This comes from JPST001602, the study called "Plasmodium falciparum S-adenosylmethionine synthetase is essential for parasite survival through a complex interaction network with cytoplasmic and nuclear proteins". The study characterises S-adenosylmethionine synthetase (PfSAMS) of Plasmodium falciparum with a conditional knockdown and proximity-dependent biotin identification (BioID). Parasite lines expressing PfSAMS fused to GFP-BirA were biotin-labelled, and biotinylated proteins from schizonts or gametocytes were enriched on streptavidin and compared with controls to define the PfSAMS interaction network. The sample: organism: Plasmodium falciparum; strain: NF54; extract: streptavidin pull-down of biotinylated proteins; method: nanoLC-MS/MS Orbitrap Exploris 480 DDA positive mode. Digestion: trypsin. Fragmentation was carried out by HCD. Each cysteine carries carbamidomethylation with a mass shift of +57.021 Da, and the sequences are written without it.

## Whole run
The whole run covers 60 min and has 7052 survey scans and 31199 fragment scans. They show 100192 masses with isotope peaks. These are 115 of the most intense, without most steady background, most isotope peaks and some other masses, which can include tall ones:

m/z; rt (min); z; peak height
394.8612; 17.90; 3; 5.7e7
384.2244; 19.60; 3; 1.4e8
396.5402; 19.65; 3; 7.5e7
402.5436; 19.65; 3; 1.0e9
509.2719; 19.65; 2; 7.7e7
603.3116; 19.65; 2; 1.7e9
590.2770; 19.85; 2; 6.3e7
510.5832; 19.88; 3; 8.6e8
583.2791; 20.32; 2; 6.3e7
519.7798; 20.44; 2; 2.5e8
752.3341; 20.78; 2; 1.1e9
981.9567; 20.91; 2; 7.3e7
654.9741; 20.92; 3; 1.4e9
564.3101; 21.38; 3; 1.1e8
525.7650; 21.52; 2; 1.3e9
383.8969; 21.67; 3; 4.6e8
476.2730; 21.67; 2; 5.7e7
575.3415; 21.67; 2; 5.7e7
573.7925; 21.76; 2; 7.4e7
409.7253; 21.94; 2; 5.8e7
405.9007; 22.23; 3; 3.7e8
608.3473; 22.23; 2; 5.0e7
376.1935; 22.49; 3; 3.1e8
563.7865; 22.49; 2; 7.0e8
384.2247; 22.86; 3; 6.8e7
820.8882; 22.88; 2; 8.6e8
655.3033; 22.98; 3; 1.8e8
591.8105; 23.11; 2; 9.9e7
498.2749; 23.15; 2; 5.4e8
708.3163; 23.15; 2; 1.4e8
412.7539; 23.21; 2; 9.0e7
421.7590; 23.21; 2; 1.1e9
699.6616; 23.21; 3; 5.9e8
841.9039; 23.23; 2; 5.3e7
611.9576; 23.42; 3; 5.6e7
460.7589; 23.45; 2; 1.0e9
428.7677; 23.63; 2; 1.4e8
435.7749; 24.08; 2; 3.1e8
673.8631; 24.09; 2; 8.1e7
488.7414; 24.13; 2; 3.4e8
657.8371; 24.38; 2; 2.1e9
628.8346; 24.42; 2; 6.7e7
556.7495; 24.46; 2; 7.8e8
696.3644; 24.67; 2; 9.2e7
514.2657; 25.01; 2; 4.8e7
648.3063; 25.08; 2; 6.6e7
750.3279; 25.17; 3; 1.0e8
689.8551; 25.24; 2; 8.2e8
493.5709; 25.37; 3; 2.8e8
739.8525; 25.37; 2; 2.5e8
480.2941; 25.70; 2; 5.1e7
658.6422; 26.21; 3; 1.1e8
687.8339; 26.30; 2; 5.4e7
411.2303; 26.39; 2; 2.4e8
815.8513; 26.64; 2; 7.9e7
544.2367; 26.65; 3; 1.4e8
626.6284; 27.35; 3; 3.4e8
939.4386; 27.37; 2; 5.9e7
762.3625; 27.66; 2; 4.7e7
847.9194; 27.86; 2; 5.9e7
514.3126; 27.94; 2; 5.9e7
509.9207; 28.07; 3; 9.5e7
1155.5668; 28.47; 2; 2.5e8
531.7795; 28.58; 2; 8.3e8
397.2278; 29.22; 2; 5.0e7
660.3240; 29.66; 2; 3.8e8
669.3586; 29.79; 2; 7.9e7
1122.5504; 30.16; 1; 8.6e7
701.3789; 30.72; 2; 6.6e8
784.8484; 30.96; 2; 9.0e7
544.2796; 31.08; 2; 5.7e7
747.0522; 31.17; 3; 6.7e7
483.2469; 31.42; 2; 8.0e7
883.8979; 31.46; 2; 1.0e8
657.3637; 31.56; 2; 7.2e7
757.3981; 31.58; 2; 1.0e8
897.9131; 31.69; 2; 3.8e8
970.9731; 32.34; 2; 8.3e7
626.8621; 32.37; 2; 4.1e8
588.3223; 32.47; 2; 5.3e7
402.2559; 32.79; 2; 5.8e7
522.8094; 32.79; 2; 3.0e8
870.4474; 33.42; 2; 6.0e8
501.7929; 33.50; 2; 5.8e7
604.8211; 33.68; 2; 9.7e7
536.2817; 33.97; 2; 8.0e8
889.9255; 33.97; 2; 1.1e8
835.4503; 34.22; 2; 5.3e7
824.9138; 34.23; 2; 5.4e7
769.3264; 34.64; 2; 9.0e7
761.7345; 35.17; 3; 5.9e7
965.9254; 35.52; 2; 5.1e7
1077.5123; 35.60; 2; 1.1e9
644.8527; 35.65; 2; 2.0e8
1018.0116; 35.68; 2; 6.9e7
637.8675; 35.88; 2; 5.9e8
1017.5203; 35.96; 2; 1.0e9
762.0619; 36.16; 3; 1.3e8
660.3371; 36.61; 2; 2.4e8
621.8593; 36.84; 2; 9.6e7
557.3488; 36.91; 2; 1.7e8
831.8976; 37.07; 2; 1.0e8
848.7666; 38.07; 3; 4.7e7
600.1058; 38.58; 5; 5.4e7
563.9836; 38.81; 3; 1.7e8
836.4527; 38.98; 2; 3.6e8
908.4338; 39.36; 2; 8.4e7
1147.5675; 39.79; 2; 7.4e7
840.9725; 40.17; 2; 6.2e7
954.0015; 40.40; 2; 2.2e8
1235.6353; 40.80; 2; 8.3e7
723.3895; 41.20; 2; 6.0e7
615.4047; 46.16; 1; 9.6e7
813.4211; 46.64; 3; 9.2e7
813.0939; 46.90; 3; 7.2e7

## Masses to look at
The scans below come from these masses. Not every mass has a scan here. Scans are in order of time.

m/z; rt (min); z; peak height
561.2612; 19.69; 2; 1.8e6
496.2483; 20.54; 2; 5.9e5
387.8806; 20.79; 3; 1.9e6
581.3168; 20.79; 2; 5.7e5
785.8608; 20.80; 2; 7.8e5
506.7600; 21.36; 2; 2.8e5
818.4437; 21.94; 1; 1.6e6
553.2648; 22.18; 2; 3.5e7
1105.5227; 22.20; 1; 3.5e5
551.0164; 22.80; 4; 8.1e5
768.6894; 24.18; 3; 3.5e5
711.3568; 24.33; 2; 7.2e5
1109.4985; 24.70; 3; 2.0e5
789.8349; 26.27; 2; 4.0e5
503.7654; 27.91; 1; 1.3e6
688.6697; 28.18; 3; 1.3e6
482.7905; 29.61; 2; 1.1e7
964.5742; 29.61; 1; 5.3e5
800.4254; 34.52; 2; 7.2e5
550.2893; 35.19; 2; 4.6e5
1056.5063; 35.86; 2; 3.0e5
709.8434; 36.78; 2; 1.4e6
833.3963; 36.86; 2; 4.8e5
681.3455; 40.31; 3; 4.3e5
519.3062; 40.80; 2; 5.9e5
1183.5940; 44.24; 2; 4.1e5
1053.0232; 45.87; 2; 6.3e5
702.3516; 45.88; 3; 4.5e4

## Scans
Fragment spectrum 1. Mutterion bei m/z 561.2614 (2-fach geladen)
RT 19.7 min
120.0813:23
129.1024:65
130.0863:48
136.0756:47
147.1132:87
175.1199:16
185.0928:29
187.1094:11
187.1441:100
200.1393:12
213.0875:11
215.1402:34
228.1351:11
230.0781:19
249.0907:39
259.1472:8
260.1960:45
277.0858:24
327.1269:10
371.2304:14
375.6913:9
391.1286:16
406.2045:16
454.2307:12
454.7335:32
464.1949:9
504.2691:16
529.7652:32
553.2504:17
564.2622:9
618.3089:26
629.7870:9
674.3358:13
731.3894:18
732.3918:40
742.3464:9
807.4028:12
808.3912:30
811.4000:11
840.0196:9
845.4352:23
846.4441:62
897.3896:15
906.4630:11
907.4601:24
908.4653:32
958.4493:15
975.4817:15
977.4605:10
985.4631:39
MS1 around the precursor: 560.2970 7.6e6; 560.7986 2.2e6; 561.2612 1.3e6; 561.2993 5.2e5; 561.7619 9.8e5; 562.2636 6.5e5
Best candidate: M(ox)ENLNDELK - 0.99
Matched peaks: y1 at 147.1132, y2 at 260.1960, y4 at 504.2691, y5 at 618.3089, y6 at 731.3894, y7 at 845.4352, b2 at 277.0858, b3 at 391.1286, y1-H2O at 129.1024, y1-NH3 at 130.0863, y3-H2O at 371.2304, b2-CH4SO at 213.0875, a2 at 249.0907

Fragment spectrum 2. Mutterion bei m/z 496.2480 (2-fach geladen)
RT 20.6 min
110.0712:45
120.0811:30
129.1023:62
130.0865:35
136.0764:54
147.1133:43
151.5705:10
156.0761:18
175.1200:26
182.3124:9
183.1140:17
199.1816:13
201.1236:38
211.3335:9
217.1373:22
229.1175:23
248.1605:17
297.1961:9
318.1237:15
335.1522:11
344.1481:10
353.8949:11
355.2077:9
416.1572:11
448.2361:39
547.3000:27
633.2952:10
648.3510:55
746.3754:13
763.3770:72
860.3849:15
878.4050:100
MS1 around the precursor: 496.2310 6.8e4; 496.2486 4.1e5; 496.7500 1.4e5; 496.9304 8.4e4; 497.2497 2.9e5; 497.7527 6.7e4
Best candidate: IDDTVICR - 0.99
Matched peaks: y1 at 175.1200, y2 at 335.1522, y3 at 448.2361, y4 at 547.3000, y5 at 648.3510, y6 at 763.3770, y7 at 878.4050, b2 at 229.1175, b3 at 344.1481, y2-NH3 at 318.1237, y7-H2O at 860.3849, a2 at 201.1236

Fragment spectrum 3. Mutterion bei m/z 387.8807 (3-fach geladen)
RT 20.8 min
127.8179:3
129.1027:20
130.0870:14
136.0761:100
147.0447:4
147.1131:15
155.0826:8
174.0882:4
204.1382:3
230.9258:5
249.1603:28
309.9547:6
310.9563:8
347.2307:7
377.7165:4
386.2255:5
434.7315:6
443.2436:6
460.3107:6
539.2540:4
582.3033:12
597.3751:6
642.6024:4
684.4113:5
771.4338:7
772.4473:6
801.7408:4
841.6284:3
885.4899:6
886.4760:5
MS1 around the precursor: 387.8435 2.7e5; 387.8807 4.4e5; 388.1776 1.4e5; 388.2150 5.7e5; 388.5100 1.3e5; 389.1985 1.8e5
Best candidate: YINSSHLSLK - 0.99
Matched peaks: y1 at 147.1131, y3 at 347.2307, y4 at 460.3107, y5 at 597.3751, y6 at 684.4113, y7 at 771.4338, y7++ at 386.2255, y8 at 885.4899, y8++ at 443.2436, y1-H2O at 129.1027, y1-NH3 at 130.0870, y7-NH3++ at 377.7165, y8-NH3++ at 434.7315, a2 at 249.1603, Imm-Y at 136.0761

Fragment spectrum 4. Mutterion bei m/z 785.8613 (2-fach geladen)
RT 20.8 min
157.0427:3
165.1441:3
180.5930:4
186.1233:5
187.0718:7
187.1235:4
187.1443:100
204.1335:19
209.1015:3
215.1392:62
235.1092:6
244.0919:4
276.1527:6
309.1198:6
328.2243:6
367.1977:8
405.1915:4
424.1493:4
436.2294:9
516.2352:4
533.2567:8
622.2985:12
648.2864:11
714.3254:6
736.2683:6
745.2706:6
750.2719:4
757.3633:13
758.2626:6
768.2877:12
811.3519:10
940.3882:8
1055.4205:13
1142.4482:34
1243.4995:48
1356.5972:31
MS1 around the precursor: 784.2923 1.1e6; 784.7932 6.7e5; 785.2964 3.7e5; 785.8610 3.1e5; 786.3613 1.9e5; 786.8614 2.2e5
Best candidate: TIITSDEYDQEEK - 0.99
Matched peaks: y2 at 276.1527, y3 at 405.1915, y4 at 533.2567, y5 at 648.2864, y6 at 811.3519, y7 at 940.3882, y8 at 1055.4205, y9 at 1142.4482, y10 at 1243.4995, y11 at 1356.5972, b2 at 215.1392, b3 at 328.2243, y4-NH3 at 516.2352, a2 at 187.1443, internal DQ at 244.0919

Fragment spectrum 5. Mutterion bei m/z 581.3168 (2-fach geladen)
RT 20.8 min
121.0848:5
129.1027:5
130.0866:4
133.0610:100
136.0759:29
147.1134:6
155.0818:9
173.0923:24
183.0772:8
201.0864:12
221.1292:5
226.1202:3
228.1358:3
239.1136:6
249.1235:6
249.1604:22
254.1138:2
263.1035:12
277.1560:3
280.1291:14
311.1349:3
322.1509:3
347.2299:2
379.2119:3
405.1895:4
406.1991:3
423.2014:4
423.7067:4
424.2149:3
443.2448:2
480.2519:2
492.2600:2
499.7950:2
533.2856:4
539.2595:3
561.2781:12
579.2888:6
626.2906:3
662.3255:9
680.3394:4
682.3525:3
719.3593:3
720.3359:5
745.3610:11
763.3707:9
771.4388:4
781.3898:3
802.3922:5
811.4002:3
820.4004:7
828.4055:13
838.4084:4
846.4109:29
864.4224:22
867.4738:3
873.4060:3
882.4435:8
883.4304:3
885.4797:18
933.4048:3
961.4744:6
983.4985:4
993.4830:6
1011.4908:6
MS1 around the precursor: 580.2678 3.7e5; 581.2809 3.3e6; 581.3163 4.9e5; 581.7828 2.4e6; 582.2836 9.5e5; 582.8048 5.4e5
The same neutral mass as scan 3, in a different charge state and at about the same time. Recurring here: that scan's y1, y3, y7, y8 and y8++.
Best candidate: YINSSHLSLK - 0.98
Matched peaks: y1 at 147.1134, y3 at 347.2299, y7 at 771.4388, y8 at 885.4797, y8++ at 443.2448, b2 at 277.1560, y1-H2O at 129.1027, y1-NH3 at 130.0866, y8-H2O at 867.4738, a2 at 249.1604, Imm-Y at 136.0759

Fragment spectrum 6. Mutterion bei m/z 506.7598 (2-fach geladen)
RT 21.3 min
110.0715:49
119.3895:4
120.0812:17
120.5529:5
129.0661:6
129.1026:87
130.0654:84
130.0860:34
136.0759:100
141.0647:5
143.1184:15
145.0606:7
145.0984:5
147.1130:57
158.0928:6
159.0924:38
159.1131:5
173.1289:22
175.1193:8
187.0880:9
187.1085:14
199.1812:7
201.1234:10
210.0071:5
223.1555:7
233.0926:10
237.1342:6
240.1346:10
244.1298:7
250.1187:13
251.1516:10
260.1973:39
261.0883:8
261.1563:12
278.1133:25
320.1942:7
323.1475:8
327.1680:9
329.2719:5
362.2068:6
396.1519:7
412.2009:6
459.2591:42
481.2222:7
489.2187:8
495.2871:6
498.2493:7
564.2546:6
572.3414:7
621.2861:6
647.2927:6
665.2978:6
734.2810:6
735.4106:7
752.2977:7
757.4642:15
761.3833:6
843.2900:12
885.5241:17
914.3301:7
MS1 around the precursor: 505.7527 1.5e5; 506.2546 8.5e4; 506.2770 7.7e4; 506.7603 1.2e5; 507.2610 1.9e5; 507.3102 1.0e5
Best candidate: YNYLPTNK - 0.99
Matched peaks: y1 at 147.1130, y2 at 261.1563, y3 at 362.2068, y4 at 459.2591, y5 at 572.3414, y6 at 735.4106, b2 at 278.1133, y1-H2O at 129.1026, y1-NH3 at 130.0860, y2-NH3 at 244.1298, b2-NH3 at 261.0883, a2 at 250.1187, precursor-NH3++ at 498.2493, Imm-Y at 136.0759

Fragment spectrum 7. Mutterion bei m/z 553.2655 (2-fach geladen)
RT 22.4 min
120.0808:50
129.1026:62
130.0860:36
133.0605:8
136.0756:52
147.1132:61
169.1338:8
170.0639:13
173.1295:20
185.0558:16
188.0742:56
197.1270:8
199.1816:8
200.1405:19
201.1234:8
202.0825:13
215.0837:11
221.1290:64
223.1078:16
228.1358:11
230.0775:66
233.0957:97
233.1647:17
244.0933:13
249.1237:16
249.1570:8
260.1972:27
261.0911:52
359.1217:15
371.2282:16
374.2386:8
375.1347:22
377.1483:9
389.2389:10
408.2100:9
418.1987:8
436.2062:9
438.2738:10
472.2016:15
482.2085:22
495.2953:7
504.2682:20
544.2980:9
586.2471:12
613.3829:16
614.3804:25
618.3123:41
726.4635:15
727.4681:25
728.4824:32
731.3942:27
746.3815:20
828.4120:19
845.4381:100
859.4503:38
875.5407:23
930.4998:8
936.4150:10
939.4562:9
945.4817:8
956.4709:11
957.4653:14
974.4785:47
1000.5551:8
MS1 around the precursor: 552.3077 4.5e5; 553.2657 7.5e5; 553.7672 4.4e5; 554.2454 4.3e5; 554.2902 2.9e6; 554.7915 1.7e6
Relative to scan 1, the neutral mass is about 15.99 Da lighter. Shared peaks include scan 1's y1, y2, y4, y5, y6 and y7. Shifted by that mass: scan 1's b2 to 261.0911, b3 to 375.1347.
Best candidate: MENLNDELK - 0.99
Matched peaks: y1 at 147.1132, y2 at 260.1972, y3 at 389.2389, y4 at 504.2682, y5 at 618.3123, y6 at 731.3942, y7 at 845.4381, y8 at 974.4785, b2 at 261.0911, b3 at 375.1347, y1-H2O at 129.1026, y1-NH3 at 130.0860, y3-H2O at 371.2282, y7-NH3 at 828.4120, y8-H2O at 956.4709, a2 at 233.0957, internal NDE at 359.1217, internal LNDE at 472.2016

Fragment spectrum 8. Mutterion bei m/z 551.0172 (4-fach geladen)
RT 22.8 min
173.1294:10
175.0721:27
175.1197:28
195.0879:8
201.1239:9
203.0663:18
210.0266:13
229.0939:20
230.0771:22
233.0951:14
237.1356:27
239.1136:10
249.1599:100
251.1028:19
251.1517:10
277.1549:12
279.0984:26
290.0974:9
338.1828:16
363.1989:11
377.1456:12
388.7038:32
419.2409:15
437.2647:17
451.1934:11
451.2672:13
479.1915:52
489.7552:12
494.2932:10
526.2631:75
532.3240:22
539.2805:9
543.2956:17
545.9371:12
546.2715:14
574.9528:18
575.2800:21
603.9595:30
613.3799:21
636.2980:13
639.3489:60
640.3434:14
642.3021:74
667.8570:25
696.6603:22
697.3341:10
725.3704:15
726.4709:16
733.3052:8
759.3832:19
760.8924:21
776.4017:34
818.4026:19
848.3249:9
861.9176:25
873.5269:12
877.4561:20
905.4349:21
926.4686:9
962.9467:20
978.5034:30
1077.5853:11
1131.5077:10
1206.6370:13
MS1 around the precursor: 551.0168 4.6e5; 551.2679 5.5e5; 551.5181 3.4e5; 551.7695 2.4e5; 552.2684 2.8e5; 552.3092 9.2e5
Best candidate: LYDSSDADKEVTTHIYSTR - 0.99
Matched peaks: y1 at 175.1197, y3 at 363.1989, y4 at 526.2631, y5 at 639.3489, y6 at 776.4017, y6++ at 388.7038, y7 at 877.4561, y8 at 978.5034, y8++ at 489.7552, y11++ at 667.8570, y12++ at 725.3704, y13++ at 760.8924, y14++ at 818.4026, y14+++ at 545.9371, y15++ at 861.9176, y15+++ at 574.9528, y16++ at 905.4349, y16+++ at 603.9595, y17++ at 962.9467, y17+++ at 642.3021, y18+++ at 696.6603, b2 at 277.1549, y6-NH3 at 759.3832, a2 at 249.1599, internal VT-CO at 173.1294, internal SS at 175.0721, internal VT at 201.1239, internal DS at 203.0663, internal TH at 239.1136, internal YS at 251.1028, internal HI at 251.1517, internal YD at 279.0984, internal DSS at 290.0974, y14+++ 13C at 546.2715

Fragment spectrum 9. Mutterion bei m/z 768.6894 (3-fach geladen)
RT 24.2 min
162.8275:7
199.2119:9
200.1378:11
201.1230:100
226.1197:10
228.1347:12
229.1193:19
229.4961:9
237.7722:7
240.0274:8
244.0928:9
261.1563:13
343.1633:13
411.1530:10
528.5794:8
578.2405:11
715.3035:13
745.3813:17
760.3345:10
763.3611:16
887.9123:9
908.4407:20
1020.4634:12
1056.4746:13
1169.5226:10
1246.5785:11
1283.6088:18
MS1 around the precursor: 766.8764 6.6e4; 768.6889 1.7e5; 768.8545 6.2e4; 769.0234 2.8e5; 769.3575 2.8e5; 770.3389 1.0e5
Best candidate: DINSTTFNQNINNLHDDSNK - 0.90
Matched peaks: y2 at 261.1563, y5 at 578.2405, y6 at 715.3035, y9 at 1056.4746, y11 at 1283.6088, y13++ at 763.3611, b2 at 229.1193, b3 at 343.1633, a2 at 201.1230, internal IN at 228.1347

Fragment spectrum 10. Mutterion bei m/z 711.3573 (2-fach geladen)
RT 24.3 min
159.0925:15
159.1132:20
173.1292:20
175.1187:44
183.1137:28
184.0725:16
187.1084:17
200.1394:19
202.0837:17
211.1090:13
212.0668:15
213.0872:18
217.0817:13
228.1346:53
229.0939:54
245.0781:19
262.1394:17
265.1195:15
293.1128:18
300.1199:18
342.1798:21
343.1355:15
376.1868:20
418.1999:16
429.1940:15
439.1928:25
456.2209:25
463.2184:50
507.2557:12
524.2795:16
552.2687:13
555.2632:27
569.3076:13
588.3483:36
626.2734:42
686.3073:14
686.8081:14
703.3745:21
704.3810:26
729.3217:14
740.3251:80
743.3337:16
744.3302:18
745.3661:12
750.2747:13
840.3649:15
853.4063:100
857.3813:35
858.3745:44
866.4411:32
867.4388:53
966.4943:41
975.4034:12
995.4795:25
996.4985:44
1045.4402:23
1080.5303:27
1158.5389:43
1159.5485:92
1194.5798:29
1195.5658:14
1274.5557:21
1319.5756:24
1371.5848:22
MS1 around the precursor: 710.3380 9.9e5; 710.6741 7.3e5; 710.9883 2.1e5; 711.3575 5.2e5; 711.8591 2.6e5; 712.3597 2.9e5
Best candidate: INNNLLNYSNDK - 0.99
Matched peaks: y2 at 262.1394, y3 at 376.1868, y4 at 463.2184, y5 at 626.2734, y6 at 740.3251, y7 at 853.4063, y8 at 966.4943, y9 at 1080.5303, y10 at 1194.5798, b2 at 228.1346, b3 at 342.1798, b4 at 456.2209, b5 at 569.3076, y7-H2O++ at 418.1999, b2-NH3 at 211.1090, b4-NH3 at 439.1928, a2 at 200.1394, internal NNN at 343.1355
Probably mixed in: NSKPDSNNIYEYDSNVIR, 3+, precursor 710.01. Ions: y1 at 175.1187, b2 at 202.0837, y5 at 588.3483, y6 at 703.3745, b7 at 743.3337, b8 at 857.3813, y7 at 866.4411, y8 at 995.4795

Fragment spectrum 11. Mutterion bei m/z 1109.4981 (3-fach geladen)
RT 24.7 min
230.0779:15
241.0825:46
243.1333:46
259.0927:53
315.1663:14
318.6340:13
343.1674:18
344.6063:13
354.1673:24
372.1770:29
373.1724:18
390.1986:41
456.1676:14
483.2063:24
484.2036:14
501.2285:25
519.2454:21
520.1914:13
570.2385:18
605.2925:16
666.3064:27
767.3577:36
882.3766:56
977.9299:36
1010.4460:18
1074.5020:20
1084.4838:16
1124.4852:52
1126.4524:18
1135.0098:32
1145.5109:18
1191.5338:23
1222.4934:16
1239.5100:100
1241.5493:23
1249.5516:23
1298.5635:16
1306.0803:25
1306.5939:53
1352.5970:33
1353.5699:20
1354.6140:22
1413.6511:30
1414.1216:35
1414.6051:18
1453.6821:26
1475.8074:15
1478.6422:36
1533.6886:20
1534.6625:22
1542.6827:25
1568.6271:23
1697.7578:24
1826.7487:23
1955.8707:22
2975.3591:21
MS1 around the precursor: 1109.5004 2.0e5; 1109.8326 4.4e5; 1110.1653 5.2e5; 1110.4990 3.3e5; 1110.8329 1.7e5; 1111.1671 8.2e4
Best candidate: EIEESQNDITNVKEEDTIDNQDTFENEK - 0.99
Matched peaks: y3 at 390.1986, y4 at 519.2454, y5 at 666.3064, y6 at 767.3577, y7 at 882.3766, y8 at 1010.4460, y9 at 1124.4852, y10 at 1239.5100, y11 at 1352.5970, y15 at 1826.7487, y16++ at 977.9299, y18++ at 1084.4838, y19++ at 1135.0098, y20++ at 1191.5338, y22++ at 1306.0803, y24++ at 1413.6511, y26++ at 1542.6827, b2 at 243.1333, b3 at 372.1770, b4 at 501.2285, y3-NH3 at 373.1724, y10-NH3 at 1222.4934, y26-H2O++ at 1533.6886, b3-H2O at 354.1673, b4-H2O at 483.2063, b5-H2O at 570.2385, b12-H2O at 1354.6140, internal ND at 230.0779, internal EE-H2O at 241.0825, internal EE at 259.0927, internal TNV at 315.1663

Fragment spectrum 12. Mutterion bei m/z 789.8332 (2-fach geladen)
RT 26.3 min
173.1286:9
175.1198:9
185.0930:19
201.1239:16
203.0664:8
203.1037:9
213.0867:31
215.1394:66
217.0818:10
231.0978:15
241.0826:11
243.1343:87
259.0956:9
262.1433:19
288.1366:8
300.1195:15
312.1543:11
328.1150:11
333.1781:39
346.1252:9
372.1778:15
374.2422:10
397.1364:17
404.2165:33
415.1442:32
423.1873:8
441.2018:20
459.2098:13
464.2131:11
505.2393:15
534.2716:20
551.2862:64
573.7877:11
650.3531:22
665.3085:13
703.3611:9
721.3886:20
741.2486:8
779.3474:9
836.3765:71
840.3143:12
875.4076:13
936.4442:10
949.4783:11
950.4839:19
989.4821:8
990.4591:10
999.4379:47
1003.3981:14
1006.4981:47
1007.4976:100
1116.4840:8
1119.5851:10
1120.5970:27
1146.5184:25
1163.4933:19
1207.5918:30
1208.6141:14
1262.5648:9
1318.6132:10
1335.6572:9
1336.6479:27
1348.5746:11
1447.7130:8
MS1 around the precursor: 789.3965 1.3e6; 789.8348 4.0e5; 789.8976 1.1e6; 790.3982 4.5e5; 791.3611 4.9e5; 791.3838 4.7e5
Best candidate: ETSDFYGNMCNLK - 0.99
Matched peaks: y3 at 374.2422, y4 at 534.2716, y5 at 665.3085, y6 at 779.3474, y7 at 836.3765, y8 at 999.4379, y9 at 1146.5184, y11 at 1348.5746, b2 at 231.0978, b2-H2O at 213.0867, b3-H2O at 300.1195, b4-H2O at 415.1442, a2 at 203.1037
Probably mixed in: IEESLGNNAVFAGEK, 2+, precursor 789.40. Ions: b2 at 243.1343, y3 at 333.1781, b3 at 372.1778, y4 at 404.2165, b4 at 459.2098, y5 at 551.2862, y6 at 650.3531, y7 at 721.3886, y9 at 949.4783, y10 at 1006.4981, y11 at 1119.5851, y13 at 1335.6572

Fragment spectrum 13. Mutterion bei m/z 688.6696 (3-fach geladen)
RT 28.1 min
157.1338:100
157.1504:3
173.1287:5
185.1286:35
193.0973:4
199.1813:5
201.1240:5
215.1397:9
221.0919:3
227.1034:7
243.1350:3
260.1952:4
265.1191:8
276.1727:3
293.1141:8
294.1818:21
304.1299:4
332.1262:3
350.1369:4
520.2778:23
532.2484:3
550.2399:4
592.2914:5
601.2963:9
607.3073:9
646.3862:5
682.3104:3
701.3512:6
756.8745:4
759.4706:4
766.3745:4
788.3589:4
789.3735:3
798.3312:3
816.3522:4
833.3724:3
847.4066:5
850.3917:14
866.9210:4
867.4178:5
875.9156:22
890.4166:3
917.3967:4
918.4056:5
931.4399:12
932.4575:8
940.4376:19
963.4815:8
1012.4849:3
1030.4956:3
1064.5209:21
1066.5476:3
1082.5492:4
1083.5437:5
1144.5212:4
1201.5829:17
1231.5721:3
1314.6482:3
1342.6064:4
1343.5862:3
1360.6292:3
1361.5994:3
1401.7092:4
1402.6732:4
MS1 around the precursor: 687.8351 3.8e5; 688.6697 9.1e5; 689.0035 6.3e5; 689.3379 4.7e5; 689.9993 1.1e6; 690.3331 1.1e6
Best candidate: ALEGYESLHTINESPEFK - 0.99
Matched peaks: y2 at 294.1818, y4 at 520.2778, y5 at 607.3073, y7 at 850.3917, y8 at 963.4815, y9 at 1064.5209, y10 at 1201.5829, y10++ at 601.2963, y11 at 1314.6482, y12 at 1401.7092, y12++ at 701.3512, y14++ at 847.4066, y15++ at 875.9156, y16++ at 940.4376, b2 at 185.1286, y2-H2O at 276.1727, y7-NH3 at 833.3724, y10-H2O++ at 592.2914, y13-H2O++ at 756.8745, y15-H2O++ at 866.9210, y16-H2O++ at 931.4399, a2 at 157.1338, internal SL-CO at 173.1287, internal GY-CO at 193.0973, internal SL at 201.1240, internal TI at 215.1397, internal GY at 221.0919, internal PE at 227.1034, internal LE at 243.1350, internal YE-CO at 265.1191, internal YE at 293.1141, internal EGY-H2O at 332.1262, internal EGY at 350.1369, y15-H2O++ 13C at 867.4178

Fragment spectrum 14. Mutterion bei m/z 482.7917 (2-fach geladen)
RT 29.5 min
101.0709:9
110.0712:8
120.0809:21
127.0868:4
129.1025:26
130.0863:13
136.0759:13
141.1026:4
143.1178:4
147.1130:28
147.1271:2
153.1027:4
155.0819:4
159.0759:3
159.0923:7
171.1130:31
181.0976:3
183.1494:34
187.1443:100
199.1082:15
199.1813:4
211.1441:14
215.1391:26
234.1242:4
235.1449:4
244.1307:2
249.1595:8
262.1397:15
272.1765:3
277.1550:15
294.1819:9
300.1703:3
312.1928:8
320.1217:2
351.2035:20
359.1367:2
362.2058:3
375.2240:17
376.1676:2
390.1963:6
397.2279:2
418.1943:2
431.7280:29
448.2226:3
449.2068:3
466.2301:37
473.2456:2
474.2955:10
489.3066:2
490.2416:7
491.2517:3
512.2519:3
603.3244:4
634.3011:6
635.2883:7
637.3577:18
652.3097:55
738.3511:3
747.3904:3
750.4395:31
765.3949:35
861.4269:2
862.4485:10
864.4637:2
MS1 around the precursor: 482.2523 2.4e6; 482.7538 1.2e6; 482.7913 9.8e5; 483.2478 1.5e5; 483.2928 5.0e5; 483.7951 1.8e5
Best candidate: TLIYVIDK - 0.99
Matched peaks: y1 at 147.1130, y2 at 262.1397, y3 at 375.2240, y4 at 474.2955, y5 at 637.3577, y6 at 750.4395, b2 at 215.1391, y1-H2O at 129.1025, y1-NH3 at 130.0863, y2-H2O at 244.1307, a2 at 187.1443, internal LIYV at 489.3066, internal YVID at 491.2517, Imm-Y at 136.0759

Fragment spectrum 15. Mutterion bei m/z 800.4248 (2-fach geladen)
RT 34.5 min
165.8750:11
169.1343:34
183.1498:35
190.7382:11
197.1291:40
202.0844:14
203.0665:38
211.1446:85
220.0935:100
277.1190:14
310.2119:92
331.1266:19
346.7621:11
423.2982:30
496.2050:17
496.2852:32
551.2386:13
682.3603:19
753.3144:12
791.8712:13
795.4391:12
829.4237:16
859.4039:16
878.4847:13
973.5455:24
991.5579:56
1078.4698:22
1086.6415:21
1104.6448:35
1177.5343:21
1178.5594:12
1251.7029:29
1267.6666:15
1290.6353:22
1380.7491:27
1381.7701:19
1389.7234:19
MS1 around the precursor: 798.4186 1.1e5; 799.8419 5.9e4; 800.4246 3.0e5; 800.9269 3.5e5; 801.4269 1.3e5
Best candidate: LPVLVTSHGSIFESN - 0.99
Matched peaks: y2 at 220.0935, y4 at 496.2050, y10 at 1078.4698, y11 at 1177.5343, y12 at 1290.6353, y13 at 1389.7234, b2 at 211.1446, b3 at 310.2119, b4 at 423.2982, b10 at 991.5579, b10++ at 496.2852, b11 at 1104.6448, b12 at 1251.7029, b13 at 1380.7491, y2-H2O at 202.0844, y2-NH3 at 203.0665, y3-H2O at 331.1266, b10-H2O at 973.5455, b11-H2O at 1086.6415, a2 at 183.1498, internal PV-CO at 169.1343, internal PV at 197.1291, internal FE at 277.1190

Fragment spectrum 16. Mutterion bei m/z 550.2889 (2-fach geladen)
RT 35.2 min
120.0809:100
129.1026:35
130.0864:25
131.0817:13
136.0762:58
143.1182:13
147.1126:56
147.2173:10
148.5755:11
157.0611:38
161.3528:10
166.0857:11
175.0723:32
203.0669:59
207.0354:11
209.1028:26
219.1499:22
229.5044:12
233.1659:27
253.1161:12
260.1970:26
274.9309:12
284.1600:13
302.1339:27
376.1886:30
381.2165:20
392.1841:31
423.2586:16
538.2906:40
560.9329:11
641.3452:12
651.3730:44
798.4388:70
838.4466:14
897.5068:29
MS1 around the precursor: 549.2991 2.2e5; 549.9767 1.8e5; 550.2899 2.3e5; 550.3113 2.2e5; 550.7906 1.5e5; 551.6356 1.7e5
Best candidate: SDVFLDYLK - 0.99
Matched peaks: y1 at 147.1126, y2 at 260.1970, y3 at 423.2586, y4 at 538.2906, y5 at 651.3730, y6 at 798.4388, y7 at 897.5068, b2 at 203.0669, b3 at 302.1339, y1-H2O at 129.1026, y1-NH3 at 130.0864, a2 at 175.0723, internal FLD at 376.1886, internal LDY at 392.1841, Imm-F at 120.0809, Imm-Y at 136.0762

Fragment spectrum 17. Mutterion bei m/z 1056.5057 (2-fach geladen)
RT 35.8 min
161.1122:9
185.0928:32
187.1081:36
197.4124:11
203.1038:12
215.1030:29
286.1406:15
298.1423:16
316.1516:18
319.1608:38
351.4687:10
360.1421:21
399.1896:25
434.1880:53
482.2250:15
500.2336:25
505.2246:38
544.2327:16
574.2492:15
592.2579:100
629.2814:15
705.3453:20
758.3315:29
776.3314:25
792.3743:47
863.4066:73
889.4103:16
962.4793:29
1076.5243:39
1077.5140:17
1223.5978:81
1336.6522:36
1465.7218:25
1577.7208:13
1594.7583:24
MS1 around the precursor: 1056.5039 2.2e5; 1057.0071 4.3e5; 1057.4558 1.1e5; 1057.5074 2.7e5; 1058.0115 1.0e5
Best candidate: DVTTTEEIFNVASISANGDK selected as M+1 - 0.80; or other - 0.20
Matched peaks: y3 at 319.1608, b2 at 215.1030, b3 at 316.1516, b7 at 776.3314, b8 at 889.4103, y6-NH3 at 574.2492, b3-H2O at 298.1423, b4-H2O at 399.1896, b5-H2O at 500.2336, b6-H2O at 629.2814, a2 at 187.1081, internal TEE at 360.1421

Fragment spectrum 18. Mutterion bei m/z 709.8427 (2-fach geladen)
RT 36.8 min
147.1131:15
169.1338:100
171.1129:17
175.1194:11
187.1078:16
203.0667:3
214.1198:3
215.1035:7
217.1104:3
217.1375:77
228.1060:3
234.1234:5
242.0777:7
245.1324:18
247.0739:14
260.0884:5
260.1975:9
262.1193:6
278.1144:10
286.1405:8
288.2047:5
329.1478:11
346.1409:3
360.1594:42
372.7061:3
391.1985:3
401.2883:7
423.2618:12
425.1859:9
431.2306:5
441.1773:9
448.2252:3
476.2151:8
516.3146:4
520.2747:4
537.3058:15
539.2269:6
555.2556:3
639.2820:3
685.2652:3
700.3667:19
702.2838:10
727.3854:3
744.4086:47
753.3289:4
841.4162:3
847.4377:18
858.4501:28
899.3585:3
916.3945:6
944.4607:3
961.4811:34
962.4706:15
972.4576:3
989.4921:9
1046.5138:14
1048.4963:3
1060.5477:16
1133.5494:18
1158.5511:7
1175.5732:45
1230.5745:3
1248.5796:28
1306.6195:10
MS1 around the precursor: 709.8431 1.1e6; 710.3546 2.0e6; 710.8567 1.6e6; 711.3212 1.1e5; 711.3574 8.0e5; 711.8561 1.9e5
Best candidate: AVDSGMNPMDLLR - 0.99
Matched peaks: y1 at 175.1194, y2 at 288.2047, y3 at 401.2883, y4 at 516.3146, y6 at 744.4086, y6++ at 372.7061, y7 at 858.4501, y8 at 989.4921, y9 at 1046.5138, y10 at 1133.5494, y11 at 1248.5796, b2 at 171.1129, b3 at 286.1405, y6-NH3 at 727.3854, y8-NH3 at 972.4576, internal DSG-H2O at 242.0777, internal DSG at 260.0884
Probably mixed in: LMDVNFYNYIK, 2+, precursor 710.36. Ions: y1 at 147.1131, b2 at 245.1324, y2 at 260.1975, b3 at 360.1594, y3 at 423.2618, y4 at 537.3058, y5 at 700.3667, y6 at 847.4377, y7 at 961.4811, y8 at 1060.5477, y9 at 1175.5732, y10 at 1306.6195

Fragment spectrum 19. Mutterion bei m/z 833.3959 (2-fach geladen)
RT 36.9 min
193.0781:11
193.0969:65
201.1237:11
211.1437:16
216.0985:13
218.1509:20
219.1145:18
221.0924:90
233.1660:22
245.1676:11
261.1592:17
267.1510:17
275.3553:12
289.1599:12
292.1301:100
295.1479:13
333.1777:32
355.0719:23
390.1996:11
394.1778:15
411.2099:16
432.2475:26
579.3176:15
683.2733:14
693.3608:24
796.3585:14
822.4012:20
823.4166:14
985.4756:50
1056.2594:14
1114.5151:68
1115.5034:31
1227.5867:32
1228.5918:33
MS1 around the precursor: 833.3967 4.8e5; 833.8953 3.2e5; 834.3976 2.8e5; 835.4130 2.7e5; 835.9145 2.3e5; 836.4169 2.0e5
Best candidate: GYAFLEYENFVDAK - 0.99
Matched peaks: y2 at 218.1509, y3 at 333.1777, y4 at 432.2475, y5 at 579.3176, y6 at 693.3608, y7 at 822.4012, y8 at 985.4756, y9 at 1114.5151, y10 at 1227.5867, b2 at 221.0924, b3 at 292.1301, y2-NH3 at 201.1237, a2 at 193.0969, internal AF at 219.1145, internal FL-CO at 233.1660, internal FL at 261.1592, y10 13C at 1228.5918

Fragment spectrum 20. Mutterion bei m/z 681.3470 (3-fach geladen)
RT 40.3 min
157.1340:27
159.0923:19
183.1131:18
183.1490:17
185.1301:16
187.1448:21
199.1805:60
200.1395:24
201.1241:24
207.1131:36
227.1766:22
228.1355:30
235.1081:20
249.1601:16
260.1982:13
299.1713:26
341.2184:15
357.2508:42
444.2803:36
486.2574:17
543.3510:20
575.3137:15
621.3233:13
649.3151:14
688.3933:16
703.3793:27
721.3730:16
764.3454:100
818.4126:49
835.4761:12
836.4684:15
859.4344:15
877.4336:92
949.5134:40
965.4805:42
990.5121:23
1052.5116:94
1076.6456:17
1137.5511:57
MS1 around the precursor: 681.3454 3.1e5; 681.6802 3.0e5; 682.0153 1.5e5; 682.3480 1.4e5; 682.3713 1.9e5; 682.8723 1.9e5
Best candidate: KEDIYDLLSFDCVSPIK - 0.99
Matched peaks: y2 at 260.1982, y3 at 357.2508, y4 at 444.2803, y5 at 543.3510, y6 at 703.3793, y7 at 818.4126, y8 at 965.4805, y9 at 1052.5116, b4 at 486.2574, b5 at 649.3151, b6 at 764.3454, b7 at 877.4336, b8 at 990.5121, a5 at 621.3233, internal LS-H2O at 183.1131, internal LL-CO at 199.1805, internal LS at 201.1241, internal SF-CO at 207.1131, internal LL at 227.1766, internal SF at 235.1081

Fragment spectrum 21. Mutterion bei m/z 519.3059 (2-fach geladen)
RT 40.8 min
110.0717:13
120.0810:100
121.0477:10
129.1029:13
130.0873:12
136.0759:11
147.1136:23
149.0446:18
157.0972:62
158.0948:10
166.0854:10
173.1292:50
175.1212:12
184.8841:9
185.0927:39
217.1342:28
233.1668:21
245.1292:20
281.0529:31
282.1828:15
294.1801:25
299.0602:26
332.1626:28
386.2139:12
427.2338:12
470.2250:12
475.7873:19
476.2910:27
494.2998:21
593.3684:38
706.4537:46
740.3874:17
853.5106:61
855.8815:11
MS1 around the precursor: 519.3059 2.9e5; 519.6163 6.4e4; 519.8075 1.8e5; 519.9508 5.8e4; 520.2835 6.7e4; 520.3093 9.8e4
Best candidate: SPFLVSLFK - 0.99
Matched peaks: y1 at 147.1136, y2 at 294.1801, y4 at 494.2998, y5 at 593.3684, y6 at 706.4537, y8++ at 475.7873, b2 at 185.0927, b3 at 332.1626, y1-H2O at 129.1029, y1-NH3 at 130.0873, y4-H2O at 476.2910, b4-H2O at 427.2338, a2 at 157.0972, internal PF-CO at 217.1342, internal PF at 245.1292, Imm-F at 120.0810

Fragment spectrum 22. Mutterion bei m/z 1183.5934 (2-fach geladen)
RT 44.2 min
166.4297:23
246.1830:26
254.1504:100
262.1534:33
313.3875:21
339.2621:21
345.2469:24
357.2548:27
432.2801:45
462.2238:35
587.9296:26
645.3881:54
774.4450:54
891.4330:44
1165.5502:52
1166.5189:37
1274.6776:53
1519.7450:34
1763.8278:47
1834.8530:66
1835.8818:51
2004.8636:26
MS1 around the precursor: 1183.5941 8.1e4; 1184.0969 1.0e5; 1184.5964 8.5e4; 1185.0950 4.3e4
Best candidate: GTLLFAEDNMNCLLENVSVVK - 0.90
Matched peaks: y2 at 246.1830, y3 at 345.2469, y4 at 432.2801, y6 at 645.3881, y7 at 774.4450, y11 at 1274.6776, y13 at 1519.7450, y15 at 1763.8278, y16 at 1834.8530, b3-H2O at 254.1504

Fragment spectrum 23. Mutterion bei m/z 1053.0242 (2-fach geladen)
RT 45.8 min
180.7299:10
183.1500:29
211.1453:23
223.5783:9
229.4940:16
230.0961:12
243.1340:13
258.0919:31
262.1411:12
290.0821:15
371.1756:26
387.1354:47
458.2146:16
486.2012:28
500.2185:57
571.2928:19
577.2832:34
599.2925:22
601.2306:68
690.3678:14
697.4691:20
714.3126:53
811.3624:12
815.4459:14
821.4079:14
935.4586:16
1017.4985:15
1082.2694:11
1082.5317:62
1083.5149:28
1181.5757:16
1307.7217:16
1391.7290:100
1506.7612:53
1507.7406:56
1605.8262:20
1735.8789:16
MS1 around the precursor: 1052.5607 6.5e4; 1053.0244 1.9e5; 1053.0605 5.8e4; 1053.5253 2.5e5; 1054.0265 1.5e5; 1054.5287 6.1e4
Best candidate: LPCEVDPLVFNMISDIDK - 0.99
Matched peaks: y2 at 262.1411, y5 at 577.2832, y6 at 690.3678, y7 at 821.4079, y8 at 935.4586, y9 at 1082.5317, y10 at 1181.5757, y12 at 1391.7290, y13 at 1506.7612, y14 at 1605.8262, b2 at 211.1453, b3 at 371.1756, b4 at 500.2185, b5 at 599.2925, b6 at 714.3126, b7 at 811.3624, a2 at 183.1500, a5 at 571.2928, internal PC-CO at 230.0961, internal PC at 258.0919, internal CE at 290.0821, internal PCE at 387.1354, internal PCEV at 486.2012, internal PCEVD at 601.2306

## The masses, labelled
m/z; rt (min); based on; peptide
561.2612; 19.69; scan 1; M(ox)ENLNDELK
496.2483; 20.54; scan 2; IDDTVICR
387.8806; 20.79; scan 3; YINSSHLSLK
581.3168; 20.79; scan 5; YINSSHLSLK
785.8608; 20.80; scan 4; TIITSDEYDQEEK
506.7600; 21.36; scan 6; YNYLPTNK
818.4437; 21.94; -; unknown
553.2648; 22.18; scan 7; MENLNDELK
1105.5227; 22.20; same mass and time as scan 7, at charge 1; MENLNDELK
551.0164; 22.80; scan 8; LYDSSDADKEVTTHIYSTR
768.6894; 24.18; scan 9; DINSTTFNQNINNLHDDSNK
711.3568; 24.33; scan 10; INNNLLNYSNDK
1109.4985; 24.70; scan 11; EIEESQNDITNVKEEDTIDNQDTFENEK
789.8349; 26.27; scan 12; ETSDFYGNMCNLK
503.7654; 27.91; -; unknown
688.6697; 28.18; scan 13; ALEGYESLHTINESPEFK
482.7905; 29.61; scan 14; TLIYVIDK
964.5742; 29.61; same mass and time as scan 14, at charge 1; TLIYVIDK
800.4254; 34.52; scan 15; LPVLVTSHGSIFESN
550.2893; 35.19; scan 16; SDVFLDYLK
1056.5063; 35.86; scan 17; DVTTTEEIFNVASISANGDK selected as M+1 (uncertain)
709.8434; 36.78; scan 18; AVDSGMNPMDLLR
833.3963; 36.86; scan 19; GYAFLEYENFVDAK
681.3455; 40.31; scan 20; KEDIYDLLSFDCVSPIK
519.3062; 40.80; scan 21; SPFLVSLFK
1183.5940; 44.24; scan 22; GTLLFAEDNMNCLLENVSVVK
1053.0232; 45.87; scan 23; LPCEVDPLVFNMISDIDK
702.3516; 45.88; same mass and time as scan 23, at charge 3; LPCEVDPLVFNMISDIDK